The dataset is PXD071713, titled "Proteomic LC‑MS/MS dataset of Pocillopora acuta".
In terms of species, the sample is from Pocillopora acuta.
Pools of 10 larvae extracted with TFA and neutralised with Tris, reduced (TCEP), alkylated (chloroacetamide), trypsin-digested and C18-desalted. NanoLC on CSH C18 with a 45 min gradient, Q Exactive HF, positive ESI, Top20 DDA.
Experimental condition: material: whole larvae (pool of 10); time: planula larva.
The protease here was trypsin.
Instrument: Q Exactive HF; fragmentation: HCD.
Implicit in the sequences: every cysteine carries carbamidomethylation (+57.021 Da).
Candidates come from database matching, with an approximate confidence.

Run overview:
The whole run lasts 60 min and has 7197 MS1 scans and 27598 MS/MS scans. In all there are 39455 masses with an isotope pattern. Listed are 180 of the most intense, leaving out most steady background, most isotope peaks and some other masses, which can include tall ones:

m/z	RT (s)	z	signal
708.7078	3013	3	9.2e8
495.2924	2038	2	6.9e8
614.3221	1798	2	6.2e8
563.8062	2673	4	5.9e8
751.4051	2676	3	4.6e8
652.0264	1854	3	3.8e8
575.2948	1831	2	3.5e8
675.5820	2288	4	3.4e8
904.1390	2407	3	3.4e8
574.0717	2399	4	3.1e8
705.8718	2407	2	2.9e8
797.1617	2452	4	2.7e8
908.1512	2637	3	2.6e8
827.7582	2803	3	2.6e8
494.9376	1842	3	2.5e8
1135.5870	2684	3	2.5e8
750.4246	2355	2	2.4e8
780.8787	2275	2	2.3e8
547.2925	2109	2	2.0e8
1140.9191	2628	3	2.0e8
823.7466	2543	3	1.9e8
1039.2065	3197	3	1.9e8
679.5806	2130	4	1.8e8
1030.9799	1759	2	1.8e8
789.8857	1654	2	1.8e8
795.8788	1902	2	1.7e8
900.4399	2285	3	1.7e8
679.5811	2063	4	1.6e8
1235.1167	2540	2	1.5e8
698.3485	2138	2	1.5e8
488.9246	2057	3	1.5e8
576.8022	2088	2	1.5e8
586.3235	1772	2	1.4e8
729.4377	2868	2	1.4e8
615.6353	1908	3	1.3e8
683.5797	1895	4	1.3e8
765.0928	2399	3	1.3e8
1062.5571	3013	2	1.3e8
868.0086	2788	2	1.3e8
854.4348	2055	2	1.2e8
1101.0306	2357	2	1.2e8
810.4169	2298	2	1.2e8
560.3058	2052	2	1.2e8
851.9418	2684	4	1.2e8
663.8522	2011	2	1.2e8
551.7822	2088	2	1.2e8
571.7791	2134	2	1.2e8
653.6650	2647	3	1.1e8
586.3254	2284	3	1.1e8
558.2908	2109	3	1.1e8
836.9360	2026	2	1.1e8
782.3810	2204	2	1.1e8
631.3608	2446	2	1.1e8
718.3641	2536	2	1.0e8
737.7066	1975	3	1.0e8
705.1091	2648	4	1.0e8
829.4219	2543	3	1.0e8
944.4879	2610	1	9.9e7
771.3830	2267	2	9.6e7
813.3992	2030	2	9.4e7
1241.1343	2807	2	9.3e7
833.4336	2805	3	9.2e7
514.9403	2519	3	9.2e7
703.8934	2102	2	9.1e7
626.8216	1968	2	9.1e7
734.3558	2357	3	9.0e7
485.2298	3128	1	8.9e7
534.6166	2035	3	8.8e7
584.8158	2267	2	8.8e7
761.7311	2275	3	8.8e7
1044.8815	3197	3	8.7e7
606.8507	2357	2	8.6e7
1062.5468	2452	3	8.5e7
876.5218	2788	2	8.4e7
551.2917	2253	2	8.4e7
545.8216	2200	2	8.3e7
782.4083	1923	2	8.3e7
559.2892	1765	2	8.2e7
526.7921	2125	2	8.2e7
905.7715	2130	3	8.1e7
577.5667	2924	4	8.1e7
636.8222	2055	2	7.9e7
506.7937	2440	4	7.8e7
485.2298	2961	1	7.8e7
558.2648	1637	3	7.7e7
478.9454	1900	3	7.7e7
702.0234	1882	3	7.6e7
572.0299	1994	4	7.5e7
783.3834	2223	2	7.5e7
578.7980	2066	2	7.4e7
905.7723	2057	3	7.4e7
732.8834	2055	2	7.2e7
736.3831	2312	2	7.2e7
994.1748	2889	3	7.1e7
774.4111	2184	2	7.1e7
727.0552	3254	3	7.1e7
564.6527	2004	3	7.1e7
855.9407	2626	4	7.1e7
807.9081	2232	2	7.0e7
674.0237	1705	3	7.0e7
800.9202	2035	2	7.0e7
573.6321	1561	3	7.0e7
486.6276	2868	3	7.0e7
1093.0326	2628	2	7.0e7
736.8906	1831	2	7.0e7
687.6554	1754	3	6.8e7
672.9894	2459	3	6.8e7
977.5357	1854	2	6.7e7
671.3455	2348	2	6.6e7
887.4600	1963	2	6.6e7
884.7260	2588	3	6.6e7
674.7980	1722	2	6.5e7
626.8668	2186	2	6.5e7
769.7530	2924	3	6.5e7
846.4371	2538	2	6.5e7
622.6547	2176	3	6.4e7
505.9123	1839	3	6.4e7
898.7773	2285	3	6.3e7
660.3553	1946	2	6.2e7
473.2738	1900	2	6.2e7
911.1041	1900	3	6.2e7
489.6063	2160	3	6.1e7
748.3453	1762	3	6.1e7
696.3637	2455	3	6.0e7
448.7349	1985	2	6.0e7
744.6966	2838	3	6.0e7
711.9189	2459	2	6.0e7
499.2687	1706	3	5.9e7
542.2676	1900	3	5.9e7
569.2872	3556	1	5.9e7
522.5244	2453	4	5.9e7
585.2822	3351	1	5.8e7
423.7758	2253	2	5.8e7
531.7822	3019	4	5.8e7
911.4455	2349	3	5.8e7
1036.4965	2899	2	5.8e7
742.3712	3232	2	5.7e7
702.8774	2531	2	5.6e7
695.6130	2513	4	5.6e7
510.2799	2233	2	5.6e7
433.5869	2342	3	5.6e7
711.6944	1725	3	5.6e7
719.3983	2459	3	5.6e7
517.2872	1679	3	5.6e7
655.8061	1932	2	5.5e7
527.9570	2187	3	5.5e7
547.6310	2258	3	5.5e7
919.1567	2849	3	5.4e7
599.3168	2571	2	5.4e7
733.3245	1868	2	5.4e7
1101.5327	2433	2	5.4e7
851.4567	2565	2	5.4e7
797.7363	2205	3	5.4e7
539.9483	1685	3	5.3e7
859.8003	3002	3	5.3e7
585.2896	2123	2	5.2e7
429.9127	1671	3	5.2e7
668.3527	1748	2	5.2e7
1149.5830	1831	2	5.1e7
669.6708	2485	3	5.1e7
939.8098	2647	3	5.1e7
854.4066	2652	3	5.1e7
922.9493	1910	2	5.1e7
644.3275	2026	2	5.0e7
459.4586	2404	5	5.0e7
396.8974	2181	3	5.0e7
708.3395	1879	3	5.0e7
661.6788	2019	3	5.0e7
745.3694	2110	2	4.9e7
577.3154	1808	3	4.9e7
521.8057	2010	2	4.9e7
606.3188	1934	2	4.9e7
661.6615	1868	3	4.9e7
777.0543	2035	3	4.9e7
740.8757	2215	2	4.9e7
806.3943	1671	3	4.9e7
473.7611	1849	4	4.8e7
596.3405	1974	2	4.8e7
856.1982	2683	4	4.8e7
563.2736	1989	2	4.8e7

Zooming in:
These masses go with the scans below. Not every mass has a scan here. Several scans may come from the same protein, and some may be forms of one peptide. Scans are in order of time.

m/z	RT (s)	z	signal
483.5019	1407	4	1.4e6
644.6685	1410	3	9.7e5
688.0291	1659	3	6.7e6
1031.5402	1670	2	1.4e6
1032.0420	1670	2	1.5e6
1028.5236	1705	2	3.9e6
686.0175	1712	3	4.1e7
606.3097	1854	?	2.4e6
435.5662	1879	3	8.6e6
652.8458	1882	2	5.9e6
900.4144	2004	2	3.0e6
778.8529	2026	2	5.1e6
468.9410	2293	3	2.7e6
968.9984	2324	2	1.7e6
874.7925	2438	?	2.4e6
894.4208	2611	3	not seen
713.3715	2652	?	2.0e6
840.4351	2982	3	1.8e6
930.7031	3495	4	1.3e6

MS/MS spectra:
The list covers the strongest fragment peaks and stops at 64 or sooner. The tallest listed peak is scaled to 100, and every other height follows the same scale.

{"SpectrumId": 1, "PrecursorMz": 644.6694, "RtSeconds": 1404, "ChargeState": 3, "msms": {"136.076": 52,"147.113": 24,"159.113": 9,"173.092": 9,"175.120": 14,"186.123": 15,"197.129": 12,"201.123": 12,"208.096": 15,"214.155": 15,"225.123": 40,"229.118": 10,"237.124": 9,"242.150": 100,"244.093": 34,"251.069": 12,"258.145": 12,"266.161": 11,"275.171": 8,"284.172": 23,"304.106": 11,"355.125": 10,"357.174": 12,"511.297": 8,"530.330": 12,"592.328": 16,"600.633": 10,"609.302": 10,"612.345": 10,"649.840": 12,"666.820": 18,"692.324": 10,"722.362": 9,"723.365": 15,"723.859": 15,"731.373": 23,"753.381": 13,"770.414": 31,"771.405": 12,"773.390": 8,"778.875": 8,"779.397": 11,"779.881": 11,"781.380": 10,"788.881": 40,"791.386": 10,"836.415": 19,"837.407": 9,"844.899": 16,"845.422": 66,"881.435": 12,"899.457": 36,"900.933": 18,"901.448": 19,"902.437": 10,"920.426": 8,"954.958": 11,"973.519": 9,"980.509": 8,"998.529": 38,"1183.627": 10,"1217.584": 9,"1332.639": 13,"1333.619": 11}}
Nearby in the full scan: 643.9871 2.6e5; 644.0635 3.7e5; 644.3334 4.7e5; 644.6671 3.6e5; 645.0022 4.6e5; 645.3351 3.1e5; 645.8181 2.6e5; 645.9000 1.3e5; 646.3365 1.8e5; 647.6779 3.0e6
Suggested sequence: LQIDYN(+0.98)GKVEGTTGGIHK selected as M+1
Estimated confidence: probable, 90%
Could also be: none found
Protein: Uncharacterized protein (PMEA_00028557, A0AAU9VZM7, Pocillopora meandrina)
Peaks accounted for:
136.076: immonium Y
147.113: y1
186.123: int(GK)
201.123: int(ID-CO)
214.155: a2
225.123: b2-NH3
229.118: int(ID)
242.150: b2
266.161: y2-H2O
284.172: y2
357.174: int(QID)
511.297: y5
592.328: y12++
612.345: y6
649.840: y13++
722.362: y14-H2O++
731.373: y14++
753.381: y8-NH3
770.414: y8
779.881: y15-H2O++
788.881: y15++
836.415: y16-H2O++
845.422: y16++
881.435: y9-H2O
899.457: y9
900.933: y17-NH3++
980.509: y10-H2O
998.529: y10
1183.627: y12

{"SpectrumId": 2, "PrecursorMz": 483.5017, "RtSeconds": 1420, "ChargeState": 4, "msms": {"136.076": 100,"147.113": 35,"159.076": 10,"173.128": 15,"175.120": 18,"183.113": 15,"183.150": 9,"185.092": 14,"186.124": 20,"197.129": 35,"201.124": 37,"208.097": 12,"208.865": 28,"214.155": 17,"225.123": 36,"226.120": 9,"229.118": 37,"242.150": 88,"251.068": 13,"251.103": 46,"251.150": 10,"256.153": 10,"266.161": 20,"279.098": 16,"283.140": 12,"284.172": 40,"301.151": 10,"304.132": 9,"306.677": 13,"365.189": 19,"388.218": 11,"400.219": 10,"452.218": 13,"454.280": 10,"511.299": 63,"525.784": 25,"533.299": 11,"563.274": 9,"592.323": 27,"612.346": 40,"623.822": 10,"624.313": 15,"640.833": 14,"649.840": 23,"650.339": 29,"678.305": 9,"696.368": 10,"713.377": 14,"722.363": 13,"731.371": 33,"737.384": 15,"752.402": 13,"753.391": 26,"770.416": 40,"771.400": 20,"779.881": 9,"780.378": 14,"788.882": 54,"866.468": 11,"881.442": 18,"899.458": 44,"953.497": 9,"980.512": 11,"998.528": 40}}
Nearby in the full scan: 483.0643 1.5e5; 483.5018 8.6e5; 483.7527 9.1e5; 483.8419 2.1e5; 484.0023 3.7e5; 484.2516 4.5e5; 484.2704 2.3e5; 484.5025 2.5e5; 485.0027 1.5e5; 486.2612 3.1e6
Suggested sequence: LQIDYN(+0.98)GKVEGTTGGIHK
Estimated confidence: secure, 98%
Could also be: none found
Protein: Uncharacterized protein (PMEA_00028557, A0AAU9VZM7, Pocillopora meandrina)
Peaks accounted for:
136.076: immonium Y
147.113: y1
159.076: int(GT)
186.124: int(GK)
201.124: int(ID-CO)
214.155: a2
225.123: b2-NH3
229.118: int(ID)
242.150: b2
251.103: int(DY-CO)
251.150: int(IH)
256.153: y5++
266.161: y2-H2O
279.098: int(DY)
284.172: y2
301.151: int(N(+0.98)GK)
306.677: y6++
400.219: int(N(+0.98)GKV)
454.280: y4
511.299: y5
592.323: y12++
612.346: y6
640.833: y13-H2O++
649.840: y13++
650.339: y13++ isotope
696.368: y7-NH3
722.363: y14-H2O++
731.371: y14++
752.402: y8-H2O
753.391: y8-NH3
770.416: y8
779.881: y15-H2O++
780.378: y15-NH3++
788.882: y15++
881.442: y9-H2O
899.458: y9
980.512: y10-H2O
998.528: y10

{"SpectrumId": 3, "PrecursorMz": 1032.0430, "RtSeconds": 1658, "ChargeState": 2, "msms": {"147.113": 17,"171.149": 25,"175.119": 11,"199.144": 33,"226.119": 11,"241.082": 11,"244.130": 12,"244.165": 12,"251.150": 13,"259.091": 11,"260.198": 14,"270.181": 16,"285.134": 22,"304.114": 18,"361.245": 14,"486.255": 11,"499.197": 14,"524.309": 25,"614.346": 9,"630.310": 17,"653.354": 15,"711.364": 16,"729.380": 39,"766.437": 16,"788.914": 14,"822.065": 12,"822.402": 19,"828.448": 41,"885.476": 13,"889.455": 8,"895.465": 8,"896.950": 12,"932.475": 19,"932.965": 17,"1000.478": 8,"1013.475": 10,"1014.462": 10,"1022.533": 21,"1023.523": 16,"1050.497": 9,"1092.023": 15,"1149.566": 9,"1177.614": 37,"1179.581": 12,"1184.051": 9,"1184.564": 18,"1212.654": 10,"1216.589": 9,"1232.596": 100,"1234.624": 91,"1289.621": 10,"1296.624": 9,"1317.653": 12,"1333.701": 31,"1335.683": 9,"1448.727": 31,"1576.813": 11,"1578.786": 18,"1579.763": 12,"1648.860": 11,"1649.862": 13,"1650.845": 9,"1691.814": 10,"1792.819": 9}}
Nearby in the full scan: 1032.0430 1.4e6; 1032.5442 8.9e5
Suggested sequence: VVATDKDVGPNAELEYTIK selected as M+1
Estimated confidence: secure, 99%
Could also be: none found
Protein: Uncharacterized protein (PMEA_00028557, A0AAU9VZM7, Pocillopora meandrina)
Peaks accounted for:
147.113: y1
171.149: a2
199.144: b2
244.130: int(DK)
260.198: y2
270.181: b3
361.245: y3
486.255: b5
524.309: y4
614.346: b6
653.354: y5
711.364: b7-H2O
729.380: b7
766.437: y6
788.914: y14++
828.448: b8
885.476: b9
895.465: y7
896.950: y16++
932.475: y17++
1022.533: prec-H2O++
1177.614: y10
1234.624: y11
1296.624: b13
1333.701: y12
1448.727: y13
1576.813: y14

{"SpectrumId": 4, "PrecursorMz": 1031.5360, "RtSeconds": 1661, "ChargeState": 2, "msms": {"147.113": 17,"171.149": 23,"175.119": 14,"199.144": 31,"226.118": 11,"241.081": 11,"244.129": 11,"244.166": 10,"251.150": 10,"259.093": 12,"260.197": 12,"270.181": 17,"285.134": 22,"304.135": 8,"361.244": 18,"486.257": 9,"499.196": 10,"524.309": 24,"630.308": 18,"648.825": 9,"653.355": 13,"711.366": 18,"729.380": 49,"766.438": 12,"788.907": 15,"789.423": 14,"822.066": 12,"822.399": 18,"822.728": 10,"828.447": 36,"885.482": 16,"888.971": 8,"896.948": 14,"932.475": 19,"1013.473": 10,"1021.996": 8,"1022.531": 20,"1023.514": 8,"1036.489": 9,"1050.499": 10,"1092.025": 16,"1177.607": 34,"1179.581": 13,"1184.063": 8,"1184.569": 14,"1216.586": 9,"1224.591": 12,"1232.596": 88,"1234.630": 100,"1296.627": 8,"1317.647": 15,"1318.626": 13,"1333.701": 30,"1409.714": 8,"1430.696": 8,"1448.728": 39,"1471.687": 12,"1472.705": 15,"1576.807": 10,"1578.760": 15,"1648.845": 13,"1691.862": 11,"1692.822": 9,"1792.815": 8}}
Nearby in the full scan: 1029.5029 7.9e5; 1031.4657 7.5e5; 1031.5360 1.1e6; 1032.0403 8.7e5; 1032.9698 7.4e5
Suggested sequence: VVATDKDVGPNAELEYTIK
Estimated confidence: secure, 99%
Could also be: none found
Protein: Uncharacterized protein (PMEA_00028557, A0AAU9VZM7, Pocillopora meandrina)
Peaks accounted for:
147.113: y1
171.149: a2
199.144: b2
244.129: int(DK)
260.197: y2
270.181: b3
361.244: y3
486.257: b5
524.309: y4
648.825: b13++
653.355: y5
711.366: b7-H2O
729.380: b7
766.438: y6
788.907: y14++
828.447: b8
885.482: b9
896.948: y16++
932.475: y17++
1022.531: prec-H2O++
1177.607: y10
1234.630: y11
1296.627: b13
1333.701: y12
1409.714: b14
1430.696: y13-H2O
1448.728: y13
1576.807: y14
1691.862: y15

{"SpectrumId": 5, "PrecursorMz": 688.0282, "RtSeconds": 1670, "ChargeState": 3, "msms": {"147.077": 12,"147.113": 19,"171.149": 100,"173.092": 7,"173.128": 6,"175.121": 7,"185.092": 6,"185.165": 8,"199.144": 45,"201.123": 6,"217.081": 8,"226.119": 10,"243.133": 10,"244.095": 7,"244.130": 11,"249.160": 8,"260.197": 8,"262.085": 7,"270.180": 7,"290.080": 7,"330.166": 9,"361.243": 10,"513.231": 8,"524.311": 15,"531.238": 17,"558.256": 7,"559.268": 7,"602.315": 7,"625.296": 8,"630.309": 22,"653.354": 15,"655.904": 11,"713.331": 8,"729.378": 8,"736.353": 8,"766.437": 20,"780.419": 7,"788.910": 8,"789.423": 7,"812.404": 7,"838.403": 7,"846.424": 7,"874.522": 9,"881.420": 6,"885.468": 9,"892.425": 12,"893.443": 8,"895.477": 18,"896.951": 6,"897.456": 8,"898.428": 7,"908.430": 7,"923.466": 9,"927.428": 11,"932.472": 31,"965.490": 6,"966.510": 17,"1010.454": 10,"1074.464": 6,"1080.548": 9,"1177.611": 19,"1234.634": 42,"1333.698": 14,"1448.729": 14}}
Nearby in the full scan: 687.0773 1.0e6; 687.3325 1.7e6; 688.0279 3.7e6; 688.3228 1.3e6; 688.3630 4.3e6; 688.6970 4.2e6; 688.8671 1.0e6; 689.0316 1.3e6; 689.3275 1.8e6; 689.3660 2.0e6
Same neutral mass as scan 4, at another charge and at about the same time. Recurring here: that scan's y6, y10, y11, y12, y13, y14++, y16++ and y17++.
Suggested sequence: VVATDKDVGPNAELEYTIK
Estimated confidence: secure, 99%
Could also be: none found
Protein: Uncharacterized protein (PMEA_00028557, A0AAU9VZM7, Pocillopora meandrina)
Peaks accounted for:
147.113: y1
171.149: a2
173.092: int(AT)
199.144: b2
217.081: int(TD)
243.133: int(EL)
244.130: int(DK)
260.197: y2
270.180: b3
361.243: y3
524.311: y4
653.354: y5
729.378: b7
766.437: y6
788.910: y14++
846.424: y15++
885.468: b9
895.477: y7
896.951: y16++
897.456: y16++ isotope
923.466: y17-H2O++
932.472: y17++
965.490: b10-NH3
966.510: y8
1080.548: y9
1177.611: y10
1234.634: y11
1333.698: y12
1448.729: y13

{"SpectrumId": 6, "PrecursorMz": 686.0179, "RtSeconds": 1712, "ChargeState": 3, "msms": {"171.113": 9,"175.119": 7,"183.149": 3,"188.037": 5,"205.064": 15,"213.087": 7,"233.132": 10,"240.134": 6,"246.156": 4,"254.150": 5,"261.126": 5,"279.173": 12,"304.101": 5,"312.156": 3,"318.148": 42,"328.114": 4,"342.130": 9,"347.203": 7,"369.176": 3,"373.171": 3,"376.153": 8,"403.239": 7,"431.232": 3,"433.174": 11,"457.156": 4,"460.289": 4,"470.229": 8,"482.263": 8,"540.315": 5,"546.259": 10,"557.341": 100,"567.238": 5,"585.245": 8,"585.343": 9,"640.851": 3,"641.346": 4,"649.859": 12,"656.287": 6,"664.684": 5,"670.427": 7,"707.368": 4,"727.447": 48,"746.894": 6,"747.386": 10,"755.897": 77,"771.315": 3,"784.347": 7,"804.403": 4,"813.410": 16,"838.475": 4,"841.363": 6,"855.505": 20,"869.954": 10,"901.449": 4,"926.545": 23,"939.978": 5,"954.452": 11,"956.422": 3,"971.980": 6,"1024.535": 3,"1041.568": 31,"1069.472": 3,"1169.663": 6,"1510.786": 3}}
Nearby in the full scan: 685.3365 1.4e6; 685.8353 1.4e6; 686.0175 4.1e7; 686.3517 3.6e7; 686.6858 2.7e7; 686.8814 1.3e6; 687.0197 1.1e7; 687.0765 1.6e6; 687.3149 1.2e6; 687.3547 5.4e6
Suggested sequence: LGMIDPEEKDAEGLPLTAR selected as M+1
Estimated confidence: probable, 90%
Could also be: none found
Protein: Thioredoxin domain-containing protein (pdam_00009062, A0A3M6T9K8, Pocillopora damicornis)
Peaks accounted for:
171.113: b2
175.119: y1
246.156: y2
279.173: y5++
342.130: int(DPE)
347.203: y3
373.171: int(EKD)
460.289: y4
540.315: y5-NH3
557.341: y5
641.346: y12-H2O++
656.287: b12-NH3++
670.427: y6
727.447: y7
838.475: y8-H2O
1024.535: y10-H2O

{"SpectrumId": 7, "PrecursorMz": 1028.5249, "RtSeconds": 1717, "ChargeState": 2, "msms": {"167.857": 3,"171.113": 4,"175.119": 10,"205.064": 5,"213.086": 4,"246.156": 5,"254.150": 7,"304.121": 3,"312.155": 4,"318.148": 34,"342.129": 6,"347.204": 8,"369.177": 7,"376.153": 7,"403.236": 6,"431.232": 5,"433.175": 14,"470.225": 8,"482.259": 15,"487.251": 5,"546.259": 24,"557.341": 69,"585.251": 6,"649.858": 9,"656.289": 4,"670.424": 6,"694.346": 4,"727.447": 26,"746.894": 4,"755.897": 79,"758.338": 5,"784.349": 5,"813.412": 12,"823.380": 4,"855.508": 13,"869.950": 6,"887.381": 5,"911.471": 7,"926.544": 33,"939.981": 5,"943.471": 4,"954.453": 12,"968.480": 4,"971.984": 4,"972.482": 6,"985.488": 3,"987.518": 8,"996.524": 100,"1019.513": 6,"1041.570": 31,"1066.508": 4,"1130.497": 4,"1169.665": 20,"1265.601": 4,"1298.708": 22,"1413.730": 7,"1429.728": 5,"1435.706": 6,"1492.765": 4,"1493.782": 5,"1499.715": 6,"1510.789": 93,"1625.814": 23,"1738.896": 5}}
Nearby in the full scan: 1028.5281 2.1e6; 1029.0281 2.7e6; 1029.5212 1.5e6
Suggested sequence: LGMIDPEEKDAEGLPLTAR selected as M+1
Estimated confidence: favoured, 75%
Could also be: none of these [outside chance, 25%]
Protein: Thioredoxin domain-containing protein (pdam_00009062, A0A3M6T9K8, Pocillopora damicornis), if the peptide is right
Peaks accounted for:
171.113: b2
175.119: y1
246.156: y2
347.204: y3
557.341: y5
656.289: b12-NH3++
670.424: y6
727.447: y7
1019.513: prec-NH3++

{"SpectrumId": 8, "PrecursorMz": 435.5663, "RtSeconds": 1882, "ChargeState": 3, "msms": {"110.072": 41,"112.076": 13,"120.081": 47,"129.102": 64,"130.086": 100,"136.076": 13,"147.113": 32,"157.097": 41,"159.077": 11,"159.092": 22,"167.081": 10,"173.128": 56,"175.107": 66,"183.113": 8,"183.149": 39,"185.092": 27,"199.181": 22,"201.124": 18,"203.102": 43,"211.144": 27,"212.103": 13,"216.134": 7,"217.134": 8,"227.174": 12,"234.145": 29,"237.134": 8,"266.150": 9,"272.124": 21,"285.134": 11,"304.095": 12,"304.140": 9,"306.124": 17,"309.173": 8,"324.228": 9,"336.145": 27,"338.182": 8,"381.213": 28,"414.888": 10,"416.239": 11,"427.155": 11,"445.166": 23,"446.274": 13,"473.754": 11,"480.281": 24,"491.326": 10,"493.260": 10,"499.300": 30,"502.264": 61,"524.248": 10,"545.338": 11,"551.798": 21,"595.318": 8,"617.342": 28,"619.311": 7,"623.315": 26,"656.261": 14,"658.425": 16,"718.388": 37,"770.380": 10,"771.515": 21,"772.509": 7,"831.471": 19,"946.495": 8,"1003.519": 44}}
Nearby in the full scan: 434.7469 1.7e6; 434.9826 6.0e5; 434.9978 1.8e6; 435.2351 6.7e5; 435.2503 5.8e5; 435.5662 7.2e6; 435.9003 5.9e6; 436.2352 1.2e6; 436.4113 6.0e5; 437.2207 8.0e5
Suggested sequence: TTVGDLTHVFSK
Estimated confidence: secure, 99%
Could also be: none found
Protein: RRM domain-containing protein (PMEA_00026167, A0AAU9VVU1, Pocillopora meandrina)
Peaks accounted for:
110.072: immonium H
120.081: immonium F
129.102: y1-H2O
130.086: y1-NH3
147.113: y1
157.097: int(VG)
173.128: int(TV-CO)
175.107: a2
183.113: int(TV-H2O)
185.092: b2-H2O
201.124: int(TV)
203.102: b2
216.134: y2-H2O
234.145: y2
237.134: int(HV)
272.124: int(VGD)
309.173: y5++
338.182: int(THV)
381.213: y3
416.239: y7++
473.754: y8++
480.281: y4
493.260: y9-H2O++
502.264: y9++
551.798: y10++
617.342: y5
718.388: y6
831.471: y7
946.495: y8
1003.519: y9

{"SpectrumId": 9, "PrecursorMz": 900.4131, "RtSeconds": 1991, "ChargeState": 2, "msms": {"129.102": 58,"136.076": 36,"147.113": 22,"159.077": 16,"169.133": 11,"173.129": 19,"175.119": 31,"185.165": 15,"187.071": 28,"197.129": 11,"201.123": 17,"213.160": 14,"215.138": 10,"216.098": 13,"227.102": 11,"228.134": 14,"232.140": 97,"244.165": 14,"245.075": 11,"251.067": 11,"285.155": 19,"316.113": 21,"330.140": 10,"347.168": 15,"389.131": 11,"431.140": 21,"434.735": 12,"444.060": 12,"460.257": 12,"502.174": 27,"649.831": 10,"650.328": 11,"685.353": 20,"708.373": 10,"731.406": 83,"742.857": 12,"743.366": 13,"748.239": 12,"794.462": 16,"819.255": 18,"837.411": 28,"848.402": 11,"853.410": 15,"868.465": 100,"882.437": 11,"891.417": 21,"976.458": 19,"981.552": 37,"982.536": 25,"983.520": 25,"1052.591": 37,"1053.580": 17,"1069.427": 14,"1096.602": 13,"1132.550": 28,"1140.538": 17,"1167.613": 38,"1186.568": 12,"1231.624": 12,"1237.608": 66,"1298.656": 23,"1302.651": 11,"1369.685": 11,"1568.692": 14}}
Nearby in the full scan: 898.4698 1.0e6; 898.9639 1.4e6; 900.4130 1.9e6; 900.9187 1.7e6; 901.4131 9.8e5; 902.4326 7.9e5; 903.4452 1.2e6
Suggested sequence: DAEDAMDALHGTIIDGR
Estimated confidence: secure, 99%
Could also be: none found
Protein: RRM domain-containing protein (PMEA_00026167, A0AAU9VVU1, Pocillopora meandrina)
Peaks accounted for:
159.077: a2
175.119: y1
187.071: b2
197.129: int(TI-H2O)
215.138: int(TI)
232.140: y2
245.075: int(ED)
316.113: b3
330.140: y3-NH3
347.168: y3
431.140: b4
434.735: y8++
460.257: y4
502.174: b5
649.831: y12++
650.328: y12++ isotope
685.353: y13++
731.406: y7
742.857: y14++
748.239: b7
868.465: y8
891.417: prec-H2O++
981.552: y9
1052.591: y10
1069.427: b10
1167.613: y11
1298.656: y12
1369.685: y13
1568.692: b15

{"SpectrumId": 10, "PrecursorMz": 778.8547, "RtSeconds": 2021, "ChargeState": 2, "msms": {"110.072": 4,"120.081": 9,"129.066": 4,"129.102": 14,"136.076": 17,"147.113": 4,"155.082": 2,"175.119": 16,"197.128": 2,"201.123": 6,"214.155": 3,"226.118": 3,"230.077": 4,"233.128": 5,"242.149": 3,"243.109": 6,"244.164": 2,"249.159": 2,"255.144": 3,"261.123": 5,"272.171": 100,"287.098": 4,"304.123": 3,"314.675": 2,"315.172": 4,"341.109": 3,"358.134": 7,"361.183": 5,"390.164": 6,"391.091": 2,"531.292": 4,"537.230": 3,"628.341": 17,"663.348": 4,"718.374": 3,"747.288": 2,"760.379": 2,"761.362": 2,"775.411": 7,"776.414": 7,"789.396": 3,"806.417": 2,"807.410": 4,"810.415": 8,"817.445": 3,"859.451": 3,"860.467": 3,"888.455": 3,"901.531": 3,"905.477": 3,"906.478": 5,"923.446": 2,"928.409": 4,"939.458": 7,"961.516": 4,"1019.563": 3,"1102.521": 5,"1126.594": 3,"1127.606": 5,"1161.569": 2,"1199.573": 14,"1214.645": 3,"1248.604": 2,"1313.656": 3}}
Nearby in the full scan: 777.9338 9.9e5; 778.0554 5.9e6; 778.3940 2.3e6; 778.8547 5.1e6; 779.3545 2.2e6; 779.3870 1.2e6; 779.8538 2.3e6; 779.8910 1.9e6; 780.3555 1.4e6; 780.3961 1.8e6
Suggested sequence: AGNDPYEFYIDPR
Estimated confidence: secure, 99%
Could also be: none found
Protein: Uncharacterized protein (PMEA_00028557, A0AAU9VZM7, Pocillopora meandrina)
Peaks accounted for:
120.081: immonium F
129.066: b2
136.076: immonium Y
175.119: y1
230.077: int(ND)
233.128: int(PY-CO)
243.109: b3
255.144: y2-NH3
261.123: int(PY)
272.171: y2
287.098: int(GND)
341.109: b4-NH3
358.134: b4
390.164: int(PYE)
537.230: int(PYEF)
663.348: y5
747.288: b7
810.415: y6
939.458: y7
1102.521: y8
1199.573: y9

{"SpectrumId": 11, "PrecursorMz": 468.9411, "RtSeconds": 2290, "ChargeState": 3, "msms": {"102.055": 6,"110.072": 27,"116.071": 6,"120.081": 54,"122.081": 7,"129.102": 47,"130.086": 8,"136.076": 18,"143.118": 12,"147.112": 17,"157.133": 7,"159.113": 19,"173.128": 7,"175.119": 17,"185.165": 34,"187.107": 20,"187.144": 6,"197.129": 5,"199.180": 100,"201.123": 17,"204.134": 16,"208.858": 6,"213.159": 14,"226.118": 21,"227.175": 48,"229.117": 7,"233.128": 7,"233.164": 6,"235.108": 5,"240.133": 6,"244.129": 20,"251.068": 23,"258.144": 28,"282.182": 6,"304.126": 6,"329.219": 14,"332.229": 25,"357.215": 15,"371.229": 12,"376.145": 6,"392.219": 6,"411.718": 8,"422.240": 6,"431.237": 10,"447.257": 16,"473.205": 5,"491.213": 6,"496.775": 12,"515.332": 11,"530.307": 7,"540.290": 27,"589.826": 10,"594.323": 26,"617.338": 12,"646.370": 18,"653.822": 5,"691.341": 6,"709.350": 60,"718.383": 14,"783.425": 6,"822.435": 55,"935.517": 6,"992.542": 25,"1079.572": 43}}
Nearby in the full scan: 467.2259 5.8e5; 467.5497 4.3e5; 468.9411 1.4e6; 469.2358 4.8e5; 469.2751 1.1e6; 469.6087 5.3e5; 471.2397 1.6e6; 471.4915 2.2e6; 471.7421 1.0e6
Suggested sequence: ILVSGLLDFDKGK
Estimated confidence: secure, 99%
Could also be: none found
Protein: Uncharacterized protein (PMEA_00028557, A0AAU9VZM7, Pocillopora meandrina)
Peaks accounted for:
120.081: immonium F
129.102: y1-H2O
130.086: y1-NH3
147.112: y1
185.165: int(LV-CO)
187.107: y2-NH3
199.180: a2
201.123: int(LD-CO)
204.134: y2
213.159: int(LV)
227.175: b2
229.117: int(LD)
240.133: int(SGL-H2O)
244.129: int(DK)
258.144: int(SGL)
332.229: y3
357.215: int(LVSG)
371.229: int(SGLL)
411.718: y7++
447.257: y4
491.213: int(LDFD)
496.775: y9++
540.290: y10++
589.826: y11++
594.323: y5
646.370: y12++
691.341: y6-H2O
709.350: y6
822.435: y7
935.517: y8
992.542: y9
1079.572: y10

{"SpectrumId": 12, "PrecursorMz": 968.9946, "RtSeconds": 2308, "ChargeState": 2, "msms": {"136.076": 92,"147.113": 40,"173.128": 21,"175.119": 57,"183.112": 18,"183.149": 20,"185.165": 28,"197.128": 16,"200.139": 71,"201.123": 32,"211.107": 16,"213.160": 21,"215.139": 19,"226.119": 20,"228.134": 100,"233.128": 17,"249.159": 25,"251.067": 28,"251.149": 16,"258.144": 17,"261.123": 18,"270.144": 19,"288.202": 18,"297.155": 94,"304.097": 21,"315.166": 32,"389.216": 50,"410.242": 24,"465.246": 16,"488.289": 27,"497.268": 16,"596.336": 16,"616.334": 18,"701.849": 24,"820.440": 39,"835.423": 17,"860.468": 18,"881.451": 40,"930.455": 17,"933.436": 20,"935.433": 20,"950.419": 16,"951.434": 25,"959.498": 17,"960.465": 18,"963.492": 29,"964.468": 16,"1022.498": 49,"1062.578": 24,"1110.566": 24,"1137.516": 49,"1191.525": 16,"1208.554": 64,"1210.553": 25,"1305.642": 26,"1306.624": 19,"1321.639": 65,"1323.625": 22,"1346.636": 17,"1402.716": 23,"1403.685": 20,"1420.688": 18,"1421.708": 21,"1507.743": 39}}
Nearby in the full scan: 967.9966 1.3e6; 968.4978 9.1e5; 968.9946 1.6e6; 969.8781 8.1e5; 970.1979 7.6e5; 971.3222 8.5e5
Suggested sequence: NLSISVLADSDGFQVNQK selected as M+2
Estimated confidence: secure, 99%
Could also be: none found
Protein: Coronin (pdam_00013069, A0A3M6TJC1, Pocillopora damicornis)
Peaks accounted for:
147.113: y1
173.128: int(LS-CO)
183.112: int(LS-H2O)
185.165: int(VL-CO)
200.139: a2
201.123: int(LS)
211.107: b2-NH3
213.160: int(VL)
228.134: b2
258.144: y2-NH3
297.155: b3-H2O
315.166: b3
389.216: y3
410.242: b4-H2O
488.289: y4
497.268: b5-H2O
596.336: b6-H2O
616.334: y5
701.849: y13-H2O++
820.440: y7
1022.498: y9
1137.516: y10
1191.525: y11-NH3
1208.554: y11
1321.639: y12
1402.716: y13-H2O
1403.685: y13-NH3
1420.688: y13
1507.743: y14

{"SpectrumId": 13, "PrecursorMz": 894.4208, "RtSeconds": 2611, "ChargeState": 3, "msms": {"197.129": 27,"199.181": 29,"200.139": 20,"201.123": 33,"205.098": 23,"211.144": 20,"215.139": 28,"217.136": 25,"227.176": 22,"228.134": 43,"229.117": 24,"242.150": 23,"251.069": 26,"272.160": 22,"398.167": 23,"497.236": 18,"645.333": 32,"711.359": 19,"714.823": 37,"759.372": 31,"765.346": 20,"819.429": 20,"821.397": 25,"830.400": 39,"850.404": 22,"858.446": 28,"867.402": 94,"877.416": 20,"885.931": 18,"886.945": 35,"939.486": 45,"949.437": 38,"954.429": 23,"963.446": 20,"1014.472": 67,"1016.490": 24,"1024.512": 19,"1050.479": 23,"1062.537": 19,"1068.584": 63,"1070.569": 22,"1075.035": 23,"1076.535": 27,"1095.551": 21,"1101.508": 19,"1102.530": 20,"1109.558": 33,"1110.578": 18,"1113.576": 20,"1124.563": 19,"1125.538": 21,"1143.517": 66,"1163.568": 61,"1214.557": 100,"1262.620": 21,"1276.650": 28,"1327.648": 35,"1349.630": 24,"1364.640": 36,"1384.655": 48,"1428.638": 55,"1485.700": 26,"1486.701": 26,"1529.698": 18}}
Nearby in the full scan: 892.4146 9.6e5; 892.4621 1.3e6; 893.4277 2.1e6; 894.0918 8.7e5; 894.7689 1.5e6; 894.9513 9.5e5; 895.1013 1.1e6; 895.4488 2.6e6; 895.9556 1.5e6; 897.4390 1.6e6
Suggested sequence: GFVENSYLAGLTPTEFYFHAM(+15.99)GGR selected as M+1
Estimated confidence: favoured, 80%
Could also be: GFVEN(+0.98)SYLAGLTPTEFYFHAM(+15.99)GGR [outside chance, 10%]
Protein: DNA-directed RNA polymerase subunit (pdam_00001292, A0A3M6TKZ8, Pocillopora damicornis)
Peaks accounted for, taking the likeliest candidate:
205.098: b2
714.823: y12++
765.346: y13++
850.404: y15++
877.416: y16-NH3++
885.931: y16++
954.429: y8
963.446: b9-H2O
1101.508: y9
1364.640: y12-CH4SO
1428.638: y12
1529.698: y13

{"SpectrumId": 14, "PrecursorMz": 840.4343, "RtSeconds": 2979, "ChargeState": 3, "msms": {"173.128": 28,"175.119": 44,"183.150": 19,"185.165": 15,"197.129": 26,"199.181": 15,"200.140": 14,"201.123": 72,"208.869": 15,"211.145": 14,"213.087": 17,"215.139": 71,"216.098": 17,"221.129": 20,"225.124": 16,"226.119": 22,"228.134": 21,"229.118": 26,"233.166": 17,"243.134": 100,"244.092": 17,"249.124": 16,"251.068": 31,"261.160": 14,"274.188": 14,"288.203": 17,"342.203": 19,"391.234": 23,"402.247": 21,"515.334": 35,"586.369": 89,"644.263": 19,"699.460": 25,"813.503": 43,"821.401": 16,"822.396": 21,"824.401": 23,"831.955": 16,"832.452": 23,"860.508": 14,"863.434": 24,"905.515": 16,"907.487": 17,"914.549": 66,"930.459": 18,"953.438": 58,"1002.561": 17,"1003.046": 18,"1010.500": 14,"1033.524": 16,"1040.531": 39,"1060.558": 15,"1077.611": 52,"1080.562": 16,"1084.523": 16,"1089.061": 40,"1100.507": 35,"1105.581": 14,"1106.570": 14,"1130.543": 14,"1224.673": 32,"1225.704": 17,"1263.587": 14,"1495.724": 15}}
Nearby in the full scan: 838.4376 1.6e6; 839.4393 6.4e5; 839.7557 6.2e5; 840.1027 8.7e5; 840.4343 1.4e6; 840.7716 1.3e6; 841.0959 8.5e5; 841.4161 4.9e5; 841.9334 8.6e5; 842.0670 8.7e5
Suggested sequence: ELVPPPVSMTNEFYTNIALQVR selected as M+1
Estimated confidence: probable, 95%
Could also be: none found
Protein: Uncharacterized protein (PMEA_00028557, A0AAU9VZM7, Pocillopora meandrina)
Peaks accounted for:
175.119: y1
197.129: int(VP)
200.140: int(NI-CO)
215.139: a2
216.098: int(TN)
225.124: b2-H2O
228.134: int(NI)
243.134: b2
244.092: int(NE)
274.188: y2
342.203: b3
391.234: int(VPPP)
402.247: y3
515.334: y4
586.369: y5
699.460: y6
813.503: y7
914.549: y8
1040.531: y18++
1077.611: y9
1080.562: y19-NH3++
1089.061: y19++
1224.673: y10

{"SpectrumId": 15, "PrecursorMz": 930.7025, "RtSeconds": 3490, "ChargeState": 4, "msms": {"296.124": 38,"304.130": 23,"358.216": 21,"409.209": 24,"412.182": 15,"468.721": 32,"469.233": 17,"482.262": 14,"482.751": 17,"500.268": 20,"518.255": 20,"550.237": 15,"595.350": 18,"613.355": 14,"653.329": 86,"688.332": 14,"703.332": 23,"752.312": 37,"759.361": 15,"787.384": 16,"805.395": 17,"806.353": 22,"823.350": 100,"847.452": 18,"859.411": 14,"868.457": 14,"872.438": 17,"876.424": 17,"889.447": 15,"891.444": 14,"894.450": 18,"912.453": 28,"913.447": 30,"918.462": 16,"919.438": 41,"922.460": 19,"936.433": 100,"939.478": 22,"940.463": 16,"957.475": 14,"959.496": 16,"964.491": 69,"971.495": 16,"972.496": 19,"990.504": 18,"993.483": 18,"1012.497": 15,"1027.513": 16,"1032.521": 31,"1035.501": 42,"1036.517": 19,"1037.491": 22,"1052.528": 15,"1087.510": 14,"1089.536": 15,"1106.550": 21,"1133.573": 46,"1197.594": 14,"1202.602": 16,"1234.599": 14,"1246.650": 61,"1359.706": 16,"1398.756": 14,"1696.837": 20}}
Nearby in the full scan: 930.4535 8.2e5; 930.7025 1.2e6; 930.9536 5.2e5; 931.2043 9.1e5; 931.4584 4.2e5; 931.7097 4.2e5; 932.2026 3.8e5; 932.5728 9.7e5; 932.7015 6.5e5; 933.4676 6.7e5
Suggested sequence: unassigned

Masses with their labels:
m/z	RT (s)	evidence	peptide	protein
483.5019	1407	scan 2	LQIDYN(+0.98)GKVEGTTGGIHK	Uncharacterized protein (A0AAU9VZM7)
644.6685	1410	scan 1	LQIDYN(+0.98)GKVEGTTGGIHK selected as M+1	Uncharacterized protein (A0AAU9VZM7)
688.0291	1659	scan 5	VVATDKDVGPNAELEYTIK	Uncharacterized protein (A0AAU9VZM7)
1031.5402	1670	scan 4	VVATDKDVGPNAELEYTIK	Uncharacterized protein (A0AAU9VZM7)
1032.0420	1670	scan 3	VVATDKDVGPNAELEYTIK selected as M+1	Uncharacterized protein (A0AAU9VZM7)
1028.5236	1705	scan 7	LGMIDPEEKDAEGLPLTAR selected as M+1 (uncertain)	Thioredoxin domain-containing protein (A0A3M6T9K8), if the peptide is right
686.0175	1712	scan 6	LGMIDPEEKDAEGLPLTAR selected as M+1	Thioredoxin domain-containing protein (A0A3M6T9K8)
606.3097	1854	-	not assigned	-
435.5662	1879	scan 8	TTVGDLTHVFSK	RRM domain-containing protein (A0AAU9VVU1)
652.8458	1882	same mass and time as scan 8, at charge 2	TTVGDLTHVFSK	RRM domain-containing protein (A0AAU9VVU1)
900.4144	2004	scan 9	DAEDAMDALHGTIIDGR	RRM domain-containing protein (A0AAU9VVU1)
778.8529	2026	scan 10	AGNDPYEFYIDPR	Uncharacterized protein (A0AAU9VZM7)
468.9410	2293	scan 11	ILVSGLLDFDKGK	Uncharacterized protein (A0AAU9VZM7)
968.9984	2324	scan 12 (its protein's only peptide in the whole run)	NLSISVLADSDGFQVNQK selected as M+2	Coronin (A0A3M6TJC1) (rests on one peptide)
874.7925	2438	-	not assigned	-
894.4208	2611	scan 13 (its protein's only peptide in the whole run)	GFVENSYLAGLTPTEFYFHAM(+15.99)GGR selected as M+1 (uncertain)	DNA-directed RNA polymerase subunit (A0A3M6TKZ8) (rests on one peptide)
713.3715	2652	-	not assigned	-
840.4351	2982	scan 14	ELVPPPVSMTNEFYTNIALQVR selected as M+1	Uncharacterized protein (A0AAU9VZM7)
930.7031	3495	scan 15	not assigned	-

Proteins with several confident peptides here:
- Scans 1, 2, 3, 4, 5, 10, 11 and 14: 5 peptides of Uncharacterized protein (PMEA_00028557, A0AAU9VZM7, Pocillopora meandrina). These scans cover residues 2978-3009, 3013-3025, 3848-3869 and 3939-3956 of its 4492 residues.
- Scans 8 and 9: 2 peptides of RRM domain-containing protein (PMEA_00026167, A0AAU9VVU1, Pocillopora meandrina). These scans cover residues 27-38 and 69-85 of its 260 residues.